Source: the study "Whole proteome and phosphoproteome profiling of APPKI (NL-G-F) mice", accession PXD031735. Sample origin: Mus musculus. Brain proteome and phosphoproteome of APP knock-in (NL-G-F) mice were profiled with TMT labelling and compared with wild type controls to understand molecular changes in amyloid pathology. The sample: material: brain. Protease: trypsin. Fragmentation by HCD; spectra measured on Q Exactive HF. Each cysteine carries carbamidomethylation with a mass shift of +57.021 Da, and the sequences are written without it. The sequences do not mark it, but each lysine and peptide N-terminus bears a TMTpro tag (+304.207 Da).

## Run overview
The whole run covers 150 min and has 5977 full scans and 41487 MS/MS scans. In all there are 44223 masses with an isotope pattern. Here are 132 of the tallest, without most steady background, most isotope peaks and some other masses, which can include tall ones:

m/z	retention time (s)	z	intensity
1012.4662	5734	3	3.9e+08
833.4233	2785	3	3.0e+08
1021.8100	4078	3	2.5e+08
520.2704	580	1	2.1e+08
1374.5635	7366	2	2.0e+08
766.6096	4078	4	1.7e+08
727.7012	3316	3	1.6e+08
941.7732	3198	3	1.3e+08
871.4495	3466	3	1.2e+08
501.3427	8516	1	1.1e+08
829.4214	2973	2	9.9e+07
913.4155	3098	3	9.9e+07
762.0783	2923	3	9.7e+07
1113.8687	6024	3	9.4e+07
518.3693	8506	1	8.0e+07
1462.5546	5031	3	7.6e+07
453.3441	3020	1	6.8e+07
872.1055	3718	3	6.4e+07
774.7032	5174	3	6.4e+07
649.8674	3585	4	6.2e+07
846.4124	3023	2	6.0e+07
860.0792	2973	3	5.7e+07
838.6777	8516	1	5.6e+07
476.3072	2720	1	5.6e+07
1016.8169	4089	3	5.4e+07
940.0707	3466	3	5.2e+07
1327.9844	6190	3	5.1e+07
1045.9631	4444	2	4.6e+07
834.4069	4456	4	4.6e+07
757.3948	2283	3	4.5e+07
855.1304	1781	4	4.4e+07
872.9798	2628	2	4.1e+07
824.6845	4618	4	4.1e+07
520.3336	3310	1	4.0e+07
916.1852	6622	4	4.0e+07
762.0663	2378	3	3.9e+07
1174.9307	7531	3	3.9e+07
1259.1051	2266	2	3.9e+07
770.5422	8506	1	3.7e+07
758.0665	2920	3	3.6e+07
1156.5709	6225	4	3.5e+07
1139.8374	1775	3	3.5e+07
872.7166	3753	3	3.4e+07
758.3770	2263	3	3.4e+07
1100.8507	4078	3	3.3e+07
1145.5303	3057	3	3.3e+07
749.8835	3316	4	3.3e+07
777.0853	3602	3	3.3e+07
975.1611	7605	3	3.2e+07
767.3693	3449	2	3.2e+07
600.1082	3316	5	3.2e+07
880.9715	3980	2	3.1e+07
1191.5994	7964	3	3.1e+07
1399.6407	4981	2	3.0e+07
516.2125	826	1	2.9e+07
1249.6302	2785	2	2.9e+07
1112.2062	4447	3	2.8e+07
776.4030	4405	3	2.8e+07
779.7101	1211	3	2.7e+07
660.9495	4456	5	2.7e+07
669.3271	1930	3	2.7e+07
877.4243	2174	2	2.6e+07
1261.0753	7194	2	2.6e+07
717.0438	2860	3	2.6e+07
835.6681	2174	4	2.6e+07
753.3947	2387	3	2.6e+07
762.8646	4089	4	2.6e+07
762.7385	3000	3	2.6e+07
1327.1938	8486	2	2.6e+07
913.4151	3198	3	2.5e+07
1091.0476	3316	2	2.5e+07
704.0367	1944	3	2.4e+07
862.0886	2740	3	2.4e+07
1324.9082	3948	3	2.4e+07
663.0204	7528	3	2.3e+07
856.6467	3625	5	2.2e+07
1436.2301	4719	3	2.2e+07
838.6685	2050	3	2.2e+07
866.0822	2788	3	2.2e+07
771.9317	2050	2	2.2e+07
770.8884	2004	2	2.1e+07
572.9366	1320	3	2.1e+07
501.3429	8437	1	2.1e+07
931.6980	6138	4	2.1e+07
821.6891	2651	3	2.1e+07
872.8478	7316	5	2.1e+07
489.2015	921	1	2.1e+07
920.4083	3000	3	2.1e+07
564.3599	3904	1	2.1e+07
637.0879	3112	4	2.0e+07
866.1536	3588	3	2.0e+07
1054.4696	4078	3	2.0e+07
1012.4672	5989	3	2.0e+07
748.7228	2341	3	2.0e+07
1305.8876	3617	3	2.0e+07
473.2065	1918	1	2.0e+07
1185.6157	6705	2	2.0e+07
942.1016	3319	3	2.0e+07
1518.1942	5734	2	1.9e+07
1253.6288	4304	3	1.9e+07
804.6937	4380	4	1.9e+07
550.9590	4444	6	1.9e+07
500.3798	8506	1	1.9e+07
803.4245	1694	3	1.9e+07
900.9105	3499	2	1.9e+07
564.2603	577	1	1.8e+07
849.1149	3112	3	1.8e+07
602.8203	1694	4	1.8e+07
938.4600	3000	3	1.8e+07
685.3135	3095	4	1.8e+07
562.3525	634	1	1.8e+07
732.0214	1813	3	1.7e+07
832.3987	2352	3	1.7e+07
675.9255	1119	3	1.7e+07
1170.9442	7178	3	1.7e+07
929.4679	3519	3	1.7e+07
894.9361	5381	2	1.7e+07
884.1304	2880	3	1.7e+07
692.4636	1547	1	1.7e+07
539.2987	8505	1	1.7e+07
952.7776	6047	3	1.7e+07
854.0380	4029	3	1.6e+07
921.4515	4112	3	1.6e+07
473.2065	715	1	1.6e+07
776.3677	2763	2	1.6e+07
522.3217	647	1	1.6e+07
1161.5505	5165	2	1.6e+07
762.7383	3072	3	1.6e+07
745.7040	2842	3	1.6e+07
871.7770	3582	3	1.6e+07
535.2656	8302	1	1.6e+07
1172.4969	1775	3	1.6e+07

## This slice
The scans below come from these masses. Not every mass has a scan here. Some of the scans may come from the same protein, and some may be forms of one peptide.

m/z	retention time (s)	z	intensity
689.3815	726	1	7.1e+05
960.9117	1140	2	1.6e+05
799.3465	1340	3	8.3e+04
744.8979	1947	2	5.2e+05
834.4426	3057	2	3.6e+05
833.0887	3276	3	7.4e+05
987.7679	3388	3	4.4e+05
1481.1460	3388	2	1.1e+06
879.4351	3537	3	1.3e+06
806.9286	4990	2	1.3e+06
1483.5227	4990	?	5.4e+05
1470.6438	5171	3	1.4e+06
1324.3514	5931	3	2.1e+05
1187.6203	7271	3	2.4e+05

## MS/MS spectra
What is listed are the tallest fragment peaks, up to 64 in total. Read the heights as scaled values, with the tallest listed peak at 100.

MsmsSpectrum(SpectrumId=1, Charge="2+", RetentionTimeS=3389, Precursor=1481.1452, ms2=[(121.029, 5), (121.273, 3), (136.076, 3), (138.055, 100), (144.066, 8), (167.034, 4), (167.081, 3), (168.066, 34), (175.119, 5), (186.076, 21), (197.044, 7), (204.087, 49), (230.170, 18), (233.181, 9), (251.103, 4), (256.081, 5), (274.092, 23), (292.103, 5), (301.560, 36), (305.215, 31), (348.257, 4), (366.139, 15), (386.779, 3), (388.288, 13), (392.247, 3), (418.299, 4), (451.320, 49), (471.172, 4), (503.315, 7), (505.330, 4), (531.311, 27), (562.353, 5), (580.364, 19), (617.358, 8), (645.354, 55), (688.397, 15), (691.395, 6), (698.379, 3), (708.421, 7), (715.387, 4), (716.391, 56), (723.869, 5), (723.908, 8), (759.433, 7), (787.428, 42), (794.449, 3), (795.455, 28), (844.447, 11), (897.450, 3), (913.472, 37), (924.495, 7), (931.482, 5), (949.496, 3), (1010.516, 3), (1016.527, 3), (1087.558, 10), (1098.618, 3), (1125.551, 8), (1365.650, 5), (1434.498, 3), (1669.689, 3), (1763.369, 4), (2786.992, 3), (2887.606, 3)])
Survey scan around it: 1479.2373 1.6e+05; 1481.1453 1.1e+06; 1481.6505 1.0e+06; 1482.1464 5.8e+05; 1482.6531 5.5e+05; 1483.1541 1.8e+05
Marked peaks: y1 (451.320); y2 (580.364); y3 (708.421); y4 (795.455); y5 (924.495); y6 (1087.558); y8 (1365.650); b2 (531.311); b3 (645.354); b4 (716.391); b5 (787.428); b6 (844.447); y2-H2O (562.353); y3-NH3 (691.395); b4-H2O (698.379); b7-H3PO4 (913.472); b8-H3PO4 (1010.516); b9-H3PO4 (1125.551); a2 (503.315); a3 (617.358); a4 (688.397); a5 (759.433); internal PDEE (471.172); immonium Y (136.076); tag ion (305.215)
Rank 1: PENAAGS[Phospho]PDEEDYDYESQEK
Probability correct: 99%
Protein: Microtubule-associated protein 1B (Map1b, P14873)

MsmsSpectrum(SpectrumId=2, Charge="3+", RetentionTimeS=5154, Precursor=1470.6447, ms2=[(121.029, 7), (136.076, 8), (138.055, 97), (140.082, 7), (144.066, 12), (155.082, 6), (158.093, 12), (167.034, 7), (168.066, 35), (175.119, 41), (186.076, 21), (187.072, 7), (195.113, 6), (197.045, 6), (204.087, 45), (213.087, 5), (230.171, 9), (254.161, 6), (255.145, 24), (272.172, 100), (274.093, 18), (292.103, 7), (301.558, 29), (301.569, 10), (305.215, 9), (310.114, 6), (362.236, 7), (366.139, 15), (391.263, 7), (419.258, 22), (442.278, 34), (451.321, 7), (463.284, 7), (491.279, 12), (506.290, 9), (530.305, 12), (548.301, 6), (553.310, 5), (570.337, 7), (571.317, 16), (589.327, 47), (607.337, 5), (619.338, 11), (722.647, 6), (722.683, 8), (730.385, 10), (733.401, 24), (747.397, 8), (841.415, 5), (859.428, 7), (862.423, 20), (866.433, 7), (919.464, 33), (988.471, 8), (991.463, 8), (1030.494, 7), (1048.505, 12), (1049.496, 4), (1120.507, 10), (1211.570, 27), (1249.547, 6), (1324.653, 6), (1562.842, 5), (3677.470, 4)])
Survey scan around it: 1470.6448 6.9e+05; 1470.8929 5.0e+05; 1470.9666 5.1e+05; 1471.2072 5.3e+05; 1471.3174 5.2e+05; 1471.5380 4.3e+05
Marked peaks: y1 (175.119); y5 (530.305); y7 (730.385); y8 (859.428); y9 (988.471); y12 (1562.842); b1 (419.258); b2 (506.290); b3 (607.337); y1-NH3 (158.093); y8-H2O (841.415); b3-H2O (589.327); a1 (391.263); tag ion (305.215)
Rank 1: NSTPS[Phospho]EPDS[Phospho]GQGPPAEEEEGEEEAAKEEAEAQGVR with an M+1 precursor
Probability correct: 50%
Alternative assignments: NST[Phospho]PS[Phospho]EPDSGQGPPAEEEEGEEEAAKEEAEAQGVR with an M+1 precursor (30%); NST[Phospho]PSEPDS[Phospho]GQGPPAEEEEGEEEAAKEEAEAQGVR with an M+1 precursor (10%)
Protein: Hepatoma-derived growth factor (Hdgf, P51859)

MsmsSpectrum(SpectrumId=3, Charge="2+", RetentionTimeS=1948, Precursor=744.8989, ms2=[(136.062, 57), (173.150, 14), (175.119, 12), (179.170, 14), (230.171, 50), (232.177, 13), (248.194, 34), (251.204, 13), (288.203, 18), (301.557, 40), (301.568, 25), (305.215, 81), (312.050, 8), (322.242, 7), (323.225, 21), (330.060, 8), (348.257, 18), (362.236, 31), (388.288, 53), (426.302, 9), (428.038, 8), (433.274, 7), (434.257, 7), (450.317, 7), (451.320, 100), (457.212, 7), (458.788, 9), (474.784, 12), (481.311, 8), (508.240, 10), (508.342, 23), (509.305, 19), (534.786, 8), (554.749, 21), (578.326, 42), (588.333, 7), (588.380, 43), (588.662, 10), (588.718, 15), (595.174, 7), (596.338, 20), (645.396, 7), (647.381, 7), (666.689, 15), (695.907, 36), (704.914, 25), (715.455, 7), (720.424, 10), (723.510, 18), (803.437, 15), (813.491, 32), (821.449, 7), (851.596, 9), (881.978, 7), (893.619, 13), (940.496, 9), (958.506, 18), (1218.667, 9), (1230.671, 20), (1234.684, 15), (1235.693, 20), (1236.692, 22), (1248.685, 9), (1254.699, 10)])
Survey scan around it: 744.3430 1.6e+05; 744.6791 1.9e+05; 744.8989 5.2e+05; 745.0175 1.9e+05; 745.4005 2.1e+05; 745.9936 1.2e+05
Marked peaks: y1 (451.320); y2 (588.380); y4 (813.491); b1 (362.236); b2 (509.305); b3-H3PO4 (578.326); b5-H3PO4 (803.437); b6-H3PO4 (940.496); a2 (481.311); precursor-H3PO4 2+ (695.907); tag ion (305.215)
Rank 1: GFS[Phospho]PQHK
Probability correct: 99%
Protein: Protein phosphatase 3 catalytic subunit alpha (Ppp3ca, P63328)

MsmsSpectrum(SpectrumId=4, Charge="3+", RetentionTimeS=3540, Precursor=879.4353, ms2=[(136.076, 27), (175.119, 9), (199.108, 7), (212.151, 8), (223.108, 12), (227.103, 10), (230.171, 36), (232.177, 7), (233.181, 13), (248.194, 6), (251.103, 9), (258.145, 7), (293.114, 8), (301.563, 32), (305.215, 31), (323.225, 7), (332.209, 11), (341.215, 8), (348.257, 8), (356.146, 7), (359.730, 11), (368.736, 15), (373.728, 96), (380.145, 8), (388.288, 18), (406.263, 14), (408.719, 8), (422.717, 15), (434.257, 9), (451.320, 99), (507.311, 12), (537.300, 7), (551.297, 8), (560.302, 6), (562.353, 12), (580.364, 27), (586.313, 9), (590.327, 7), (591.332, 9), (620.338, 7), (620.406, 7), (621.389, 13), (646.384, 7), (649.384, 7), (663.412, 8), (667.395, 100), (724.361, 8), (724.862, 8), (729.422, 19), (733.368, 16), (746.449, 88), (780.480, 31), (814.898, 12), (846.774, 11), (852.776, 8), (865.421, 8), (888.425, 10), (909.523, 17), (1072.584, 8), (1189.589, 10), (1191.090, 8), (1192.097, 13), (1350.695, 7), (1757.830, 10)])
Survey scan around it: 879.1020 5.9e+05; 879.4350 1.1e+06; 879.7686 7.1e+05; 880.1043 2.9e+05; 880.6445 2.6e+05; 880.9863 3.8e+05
Marked peaks: y1 (451.320); y2 (580.364); y3 (667.395); y4 (780.480); y5 (909.523); y6 (1072.584); b1 (406.263); b2 (507.311); b3 (663.412); b3 2+ (332.209); b4 2+ (422.717); y2-H2O (562.353); y3-H2O (649.384); b3-NH3 (646.384); b4-H3PO4 (746.449); b4-H3PO4 2+ (373.728); b7-H3PO4 2+ (551.297); b11-H3PO4 2+ (733.368); b12-H3PO4 2+ (814.898); b13-H3PO4 (1757.830); internal PE-CO (199.108); internal YS-CO (223.108); internal PE (227.103); internal YS (251.103); internal YE (293.114); internal PEE (356.146); internal SYE (380.145); immonium Y (136.076); tag ion (305.215)
Rank 1: TTRT[Phospho]PEEGGYSYEISEK with an M+1 precursor
Probability correct: 99%
Protein: Microtubule-associated protein 1B (Map1b, P14873)

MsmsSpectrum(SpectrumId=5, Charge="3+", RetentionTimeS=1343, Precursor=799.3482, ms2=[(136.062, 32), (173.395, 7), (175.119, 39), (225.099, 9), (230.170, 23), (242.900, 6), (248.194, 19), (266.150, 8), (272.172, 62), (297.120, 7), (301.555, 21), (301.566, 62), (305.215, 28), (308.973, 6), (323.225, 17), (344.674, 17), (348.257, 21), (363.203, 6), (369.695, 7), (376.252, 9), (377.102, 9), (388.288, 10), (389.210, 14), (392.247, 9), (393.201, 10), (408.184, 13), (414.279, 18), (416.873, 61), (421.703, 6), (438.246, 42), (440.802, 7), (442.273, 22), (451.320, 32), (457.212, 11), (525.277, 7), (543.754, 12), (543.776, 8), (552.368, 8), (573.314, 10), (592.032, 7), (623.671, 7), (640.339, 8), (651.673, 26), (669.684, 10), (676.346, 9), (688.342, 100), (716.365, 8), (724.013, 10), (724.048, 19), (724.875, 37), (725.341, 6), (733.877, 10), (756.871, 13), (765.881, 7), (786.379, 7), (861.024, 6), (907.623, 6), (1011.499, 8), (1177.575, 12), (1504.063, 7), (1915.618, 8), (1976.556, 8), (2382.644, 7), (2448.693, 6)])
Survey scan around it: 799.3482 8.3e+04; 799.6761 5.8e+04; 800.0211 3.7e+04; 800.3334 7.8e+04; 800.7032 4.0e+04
Marked peaks: y1 (175.119); y2 (272.172); b1 (442.273); b2 (573.314); b3 (688.342); b3 2+ (344.674); b4 2+ (393.201); y4-H3PO4 (438.246); a1 (414.279); internal PPA (266.150); internal PPPA (363.203); tag ion (305.215)
Rank 1: HMDPPPAPM[Oxidation]QDRS[Phospho]PS[Phospho]PR
Probability correct: 90%
Protein: Microtubule-associated protein 1B (Map1b, P14873)

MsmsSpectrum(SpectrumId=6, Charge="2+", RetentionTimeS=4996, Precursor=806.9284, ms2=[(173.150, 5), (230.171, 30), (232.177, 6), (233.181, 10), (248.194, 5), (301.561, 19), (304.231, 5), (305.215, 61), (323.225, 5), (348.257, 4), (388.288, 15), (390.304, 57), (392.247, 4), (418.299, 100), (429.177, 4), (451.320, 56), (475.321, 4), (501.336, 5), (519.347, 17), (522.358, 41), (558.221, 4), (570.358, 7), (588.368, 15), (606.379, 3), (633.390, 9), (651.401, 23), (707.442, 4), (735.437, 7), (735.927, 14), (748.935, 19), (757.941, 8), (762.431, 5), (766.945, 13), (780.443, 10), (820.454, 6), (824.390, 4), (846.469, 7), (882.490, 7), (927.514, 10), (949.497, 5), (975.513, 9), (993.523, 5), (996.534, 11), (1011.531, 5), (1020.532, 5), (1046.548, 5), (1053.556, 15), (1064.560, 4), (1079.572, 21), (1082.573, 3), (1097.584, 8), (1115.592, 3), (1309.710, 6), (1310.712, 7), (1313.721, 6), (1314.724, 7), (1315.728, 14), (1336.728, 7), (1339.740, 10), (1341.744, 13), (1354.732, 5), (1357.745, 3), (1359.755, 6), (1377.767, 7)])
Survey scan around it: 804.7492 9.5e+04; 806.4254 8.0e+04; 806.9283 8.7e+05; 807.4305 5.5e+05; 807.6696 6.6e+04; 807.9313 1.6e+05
Marked peaks: y1 (451.320); y2 (522.358); y3 (651.401); y4 (780.443); y5 (927.514); b1 (418.299); b2 (519.347); y3-H2O (633.390); y4-H2O (762.431); y6-H3PO4 (996.534); y7-H3PO4 (1097.584); b2-H2O (501.336); b3-H3PO4 (588.368); b4-H3PO4 (735.437); b6-H3PO4 (993.523); b7-H3PO4 (1064.560); a1 (390.304); precursor-H3PO4 2+ (757.941); tag ion (305.215)
Rank 1: ITS[Phospho]FEEAK
Probability correct: 99%
Protein: Protein phosphatase 3 catalytic subunit alpha (Ppp3ca, P63328)

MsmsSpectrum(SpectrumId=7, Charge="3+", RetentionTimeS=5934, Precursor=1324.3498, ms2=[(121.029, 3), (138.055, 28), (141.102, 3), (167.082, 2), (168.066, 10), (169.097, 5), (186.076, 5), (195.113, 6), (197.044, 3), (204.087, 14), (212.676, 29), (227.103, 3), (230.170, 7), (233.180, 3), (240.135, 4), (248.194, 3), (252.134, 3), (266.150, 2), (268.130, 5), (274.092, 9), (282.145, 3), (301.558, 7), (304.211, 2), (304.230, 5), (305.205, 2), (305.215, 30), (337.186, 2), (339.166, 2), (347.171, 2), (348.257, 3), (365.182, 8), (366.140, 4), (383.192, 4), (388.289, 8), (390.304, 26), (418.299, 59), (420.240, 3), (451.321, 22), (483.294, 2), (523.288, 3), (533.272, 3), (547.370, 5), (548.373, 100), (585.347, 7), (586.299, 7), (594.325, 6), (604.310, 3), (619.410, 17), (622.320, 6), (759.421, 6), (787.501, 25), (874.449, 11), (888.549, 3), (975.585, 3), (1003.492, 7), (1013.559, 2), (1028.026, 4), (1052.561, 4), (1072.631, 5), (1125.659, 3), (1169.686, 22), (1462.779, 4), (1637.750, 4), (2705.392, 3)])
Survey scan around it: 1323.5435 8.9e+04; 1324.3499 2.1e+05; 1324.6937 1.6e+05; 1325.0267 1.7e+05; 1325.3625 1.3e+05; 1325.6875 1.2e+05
Marked peaks: y1 (451.321); y2 (548.373); y3 (619.410); y5 (787.501); y6 (888.549); y7 (975.585); y8 (1072.631); y9 (1169.686); y9 2+ (585.347); b1 (418.299); b4 (759.421); b5 (874.449); b6 (1003.492); b18-H3PO4 2+ (1028.026); a1 (390.304); internal PA-CO (141.102); internal PA (169.097); internal PP (195.113); internal PE (227.103); internal APA (240.135); internal PPA (266.150); internal PPS (282.145); internal PAPA (337.186); internal PPST (383.192); tag ion (305.215)
Rank 1: LPEDDEPPARPPAPAGAS[Phospho]PLAEPAAPPSTPAAPK
Probability correct: 90%
Protein: Reticulon-4 (Rtn4, Q99P72)

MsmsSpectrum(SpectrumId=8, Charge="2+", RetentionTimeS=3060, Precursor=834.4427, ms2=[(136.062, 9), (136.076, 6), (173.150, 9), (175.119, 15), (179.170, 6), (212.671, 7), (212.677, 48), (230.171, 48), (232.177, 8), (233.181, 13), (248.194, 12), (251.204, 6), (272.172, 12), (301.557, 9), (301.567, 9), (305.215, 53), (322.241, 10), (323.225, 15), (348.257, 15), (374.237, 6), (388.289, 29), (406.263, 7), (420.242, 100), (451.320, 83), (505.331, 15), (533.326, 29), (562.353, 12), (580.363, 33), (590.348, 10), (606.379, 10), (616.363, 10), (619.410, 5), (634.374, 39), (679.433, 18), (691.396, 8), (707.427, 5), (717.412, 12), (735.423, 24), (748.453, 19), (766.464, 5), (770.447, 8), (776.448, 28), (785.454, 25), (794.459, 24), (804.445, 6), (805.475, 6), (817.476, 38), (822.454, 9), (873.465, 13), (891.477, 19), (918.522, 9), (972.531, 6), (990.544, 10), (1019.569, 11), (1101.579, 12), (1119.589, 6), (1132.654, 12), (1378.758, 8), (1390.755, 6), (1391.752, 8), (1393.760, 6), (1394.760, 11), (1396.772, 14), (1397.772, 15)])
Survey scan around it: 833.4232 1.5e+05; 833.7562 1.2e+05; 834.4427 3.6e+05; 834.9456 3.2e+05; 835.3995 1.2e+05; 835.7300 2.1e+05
Marked peaks: y1 (451.320); y2 (580.363); y3 (679.433); b1 (420.242); b2 (533.326); b3 (634.374); b4 (735.423); b5 (822.454); y2-H2O (562.353); y4-H3PO4 (748.453); b3-H2O (616.363); b4-H2O (717.412); b5-H2O (804.445); b6-H3PO4 (891.477); b7-H3PO4 (990.544); b8-H3PO4 (1119.589); a2 (505.331); a3 (606.379); a4 (707.427); a5 (794.459); precursor-H3PO4 2+ (785.454); tag ion (305.215)
Rank 1: DLTTSS[Phospho]VEK
Probability correct: 80%
Alternative assignments: DLTTS[Phospho]SVEK (15%)
Protein: Microtubule-associated protein 1B (Map1b, P14873)

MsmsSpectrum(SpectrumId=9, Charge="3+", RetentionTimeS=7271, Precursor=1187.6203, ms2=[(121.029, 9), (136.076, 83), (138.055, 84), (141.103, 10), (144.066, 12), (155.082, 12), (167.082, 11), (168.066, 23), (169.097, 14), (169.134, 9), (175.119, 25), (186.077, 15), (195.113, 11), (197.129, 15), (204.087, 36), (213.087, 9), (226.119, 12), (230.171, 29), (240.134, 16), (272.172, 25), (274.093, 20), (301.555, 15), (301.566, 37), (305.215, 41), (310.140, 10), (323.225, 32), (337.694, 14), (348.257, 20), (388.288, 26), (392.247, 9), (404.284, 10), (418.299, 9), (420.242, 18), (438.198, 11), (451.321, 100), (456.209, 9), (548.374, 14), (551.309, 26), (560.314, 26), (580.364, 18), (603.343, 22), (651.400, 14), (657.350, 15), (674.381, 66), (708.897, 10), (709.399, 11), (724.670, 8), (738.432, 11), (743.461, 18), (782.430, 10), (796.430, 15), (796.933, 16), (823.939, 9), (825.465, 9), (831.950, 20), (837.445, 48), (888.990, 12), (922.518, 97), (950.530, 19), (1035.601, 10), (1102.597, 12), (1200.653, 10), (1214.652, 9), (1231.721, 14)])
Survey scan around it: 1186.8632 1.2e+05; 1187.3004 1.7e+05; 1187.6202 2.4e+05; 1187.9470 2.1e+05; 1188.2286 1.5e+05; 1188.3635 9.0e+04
Marked peaks: y1 (451.321); y2 (580.364); y3 (651.400); y4 (738.432); y5 (825.465); y6 (922.518); y7 (1035.601); y9 (1231.721); b8 2+ (560.314); b4-H2O (743.461); b8-NH3 (1102.597); b8-H2O 2+ (551.309); b12-H3PO4 2+ (796.430); b13-H3PO4 2+ (831.950); internal PAA (240.134); internal PAASE (456.209); tag ion (305.215); b12-H3PO4 2+ isotope (796.933)
Rank 1: RRGSGSVDET[Phospho]LFALPAASEPVIPSSAEK with an M+1 precursor
Probability correct: 75%
Alternative assignments: RRGSGSVDETLFALPAAS[Phospho]EPVIPSSAEK with an M+1 precursor (5%); none of these (20%)
Protein: Reticulon-4 (Rtn4, Q99P72)

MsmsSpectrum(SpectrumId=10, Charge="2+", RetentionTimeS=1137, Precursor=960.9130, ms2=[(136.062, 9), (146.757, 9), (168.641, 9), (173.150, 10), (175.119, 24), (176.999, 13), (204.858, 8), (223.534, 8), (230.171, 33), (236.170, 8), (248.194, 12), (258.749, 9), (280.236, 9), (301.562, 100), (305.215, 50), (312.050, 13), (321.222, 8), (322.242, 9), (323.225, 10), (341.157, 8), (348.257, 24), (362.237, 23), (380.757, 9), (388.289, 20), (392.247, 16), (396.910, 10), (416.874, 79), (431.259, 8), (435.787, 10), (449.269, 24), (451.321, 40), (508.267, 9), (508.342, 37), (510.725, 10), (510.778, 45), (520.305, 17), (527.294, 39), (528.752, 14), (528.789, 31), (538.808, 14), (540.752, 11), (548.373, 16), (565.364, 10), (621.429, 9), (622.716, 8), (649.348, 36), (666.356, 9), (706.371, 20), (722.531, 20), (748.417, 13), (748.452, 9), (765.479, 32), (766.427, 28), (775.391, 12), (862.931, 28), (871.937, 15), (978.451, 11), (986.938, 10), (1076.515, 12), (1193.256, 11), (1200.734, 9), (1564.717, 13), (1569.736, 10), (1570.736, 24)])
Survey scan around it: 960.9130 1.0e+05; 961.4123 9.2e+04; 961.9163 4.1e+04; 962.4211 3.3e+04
Marked peaks: y1 (451.321); y2 (508.342); y4 (766.427); b1 (362.237); b2 (449.269); b3 (520.305); b4 (649.348); b5 (706.371); y4-H2O (748.417); b2-H2O (431.259); b6-H3PO4 (775.391); tag ion (305.215)
Rank 1: GSAEGS[Phospho]S[Phospho]DEEGK
Probability correct: 99%
Protein: Hepatoma-derived growth factor (Hdgf, P51859)

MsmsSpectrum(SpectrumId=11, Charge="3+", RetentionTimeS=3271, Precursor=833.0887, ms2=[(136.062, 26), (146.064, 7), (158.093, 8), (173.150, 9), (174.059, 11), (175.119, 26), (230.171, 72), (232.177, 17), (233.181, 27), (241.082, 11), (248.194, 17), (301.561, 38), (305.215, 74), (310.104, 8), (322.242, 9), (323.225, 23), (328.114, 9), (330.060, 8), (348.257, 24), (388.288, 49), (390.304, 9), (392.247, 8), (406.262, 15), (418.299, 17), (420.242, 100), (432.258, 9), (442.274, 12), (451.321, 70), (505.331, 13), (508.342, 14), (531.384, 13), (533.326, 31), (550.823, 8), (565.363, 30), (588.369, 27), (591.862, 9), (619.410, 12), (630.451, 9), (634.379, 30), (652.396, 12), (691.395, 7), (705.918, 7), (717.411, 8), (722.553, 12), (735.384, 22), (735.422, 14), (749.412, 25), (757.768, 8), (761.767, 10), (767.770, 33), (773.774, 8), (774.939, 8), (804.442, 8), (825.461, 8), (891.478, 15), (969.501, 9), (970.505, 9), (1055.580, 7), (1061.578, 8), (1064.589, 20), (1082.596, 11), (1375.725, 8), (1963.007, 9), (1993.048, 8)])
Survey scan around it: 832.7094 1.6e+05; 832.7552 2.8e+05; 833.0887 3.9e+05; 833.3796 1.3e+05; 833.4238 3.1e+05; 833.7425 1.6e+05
Marked peaks: y1 (451.321); y2 (508.342); y3 (565.363); y4 (652.396); b1 (420.242); b2 (533.326); b3 (634.379); b4 (735.422); y5-H2O (749.412); b4-H2O (717.411); b5-H3PO4 (804.442); a1 (392.247); a2 (505.331); tag ion (305.215)
Rank 1: DLTTS[Phospho]S[Phospho]VEKDSGGK with an M+1 precursor
Probability correct: 50%
Alternative assignments: DLTTSS[Phospho]VEKDS[Phospho]GGK with an M+1 precursor (25%); DLTTS[Phospho]SVEKDS[Phospho]GGK with an M+1 precursor (20%)
Protein: Microtubule-associated protein 1B (Map1b, P14873)

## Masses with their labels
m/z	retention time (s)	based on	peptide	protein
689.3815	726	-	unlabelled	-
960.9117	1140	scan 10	GSAEGS[Phospho]S[Phospho]DEEGK	Hdgf
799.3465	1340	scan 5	HMDPPPAPM[Oxidation]QDRS[Phospho]PS[Phospho]PR	Map1b
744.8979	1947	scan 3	GFS[Phospho]PQHK	Ppp3ca
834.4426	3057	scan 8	DLTTSS[Phospho]VEK (site uncertain)	Map1b
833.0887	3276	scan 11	DLTTS[Phospho]S[Phospho]VEKDSGGK with an M+1 precursor (site uncertain)	Map1b
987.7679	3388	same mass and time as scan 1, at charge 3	PENAAGS[Phospho]PDEEDYDYESQEK	Map1b
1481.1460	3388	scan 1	PENAAGS[Phospho]PDEEDYDYESQEK	Map1b
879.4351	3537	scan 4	TTRT[Phospho]PEEGGYSYEISEK with an M+1 precursor	Map1b
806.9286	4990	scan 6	ITS[Phospho]FEEAK	Ppp3ca
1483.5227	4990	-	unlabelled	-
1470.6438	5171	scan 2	NSTPS[Phospho]EPDS[Phospho]GQGPPAEEEEGEEEAAKEEAEAQGVR with an M+1 precursor (site uncertain)	Hdgf
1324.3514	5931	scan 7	LPEDDEPPARPPAPAGAS[Phospho]PLAEPAAPPSTPAAPK	Rtn4
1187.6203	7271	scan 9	RRGSGSVDET[Phospho]LFALPAASEPVIPSSAEK with an M+1 precursor (site uncertain)	Rtn4

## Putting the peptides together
- Scans 1, 4, 5, 8 and 11: 5 peptides of Microtubule-associated protein 1B (Map1b, P14873). These scans cover residues 1846-1859, 1871-1890, 1942-1958 and 2193-2209 of its 2464 residues.
- Scans 2 and 10: 2 peptides of Hepatoma-derived growth factor (Hdgf, P51859). These scans cover residues 127-138 and 198-232 of its 237 residues.
- Scans 3 and 6: 2 peptides of Protein phosphatase 3 catalytic subunit alpha (Ppp3ca, P63328). These scans cover residues 460-474 of its 521 residues.
- Scans 7 and 9: 2 peptides of Reticulon-4 (Rtn4, Q99P72). These scans cover residues 128-189 of its 1162 residues.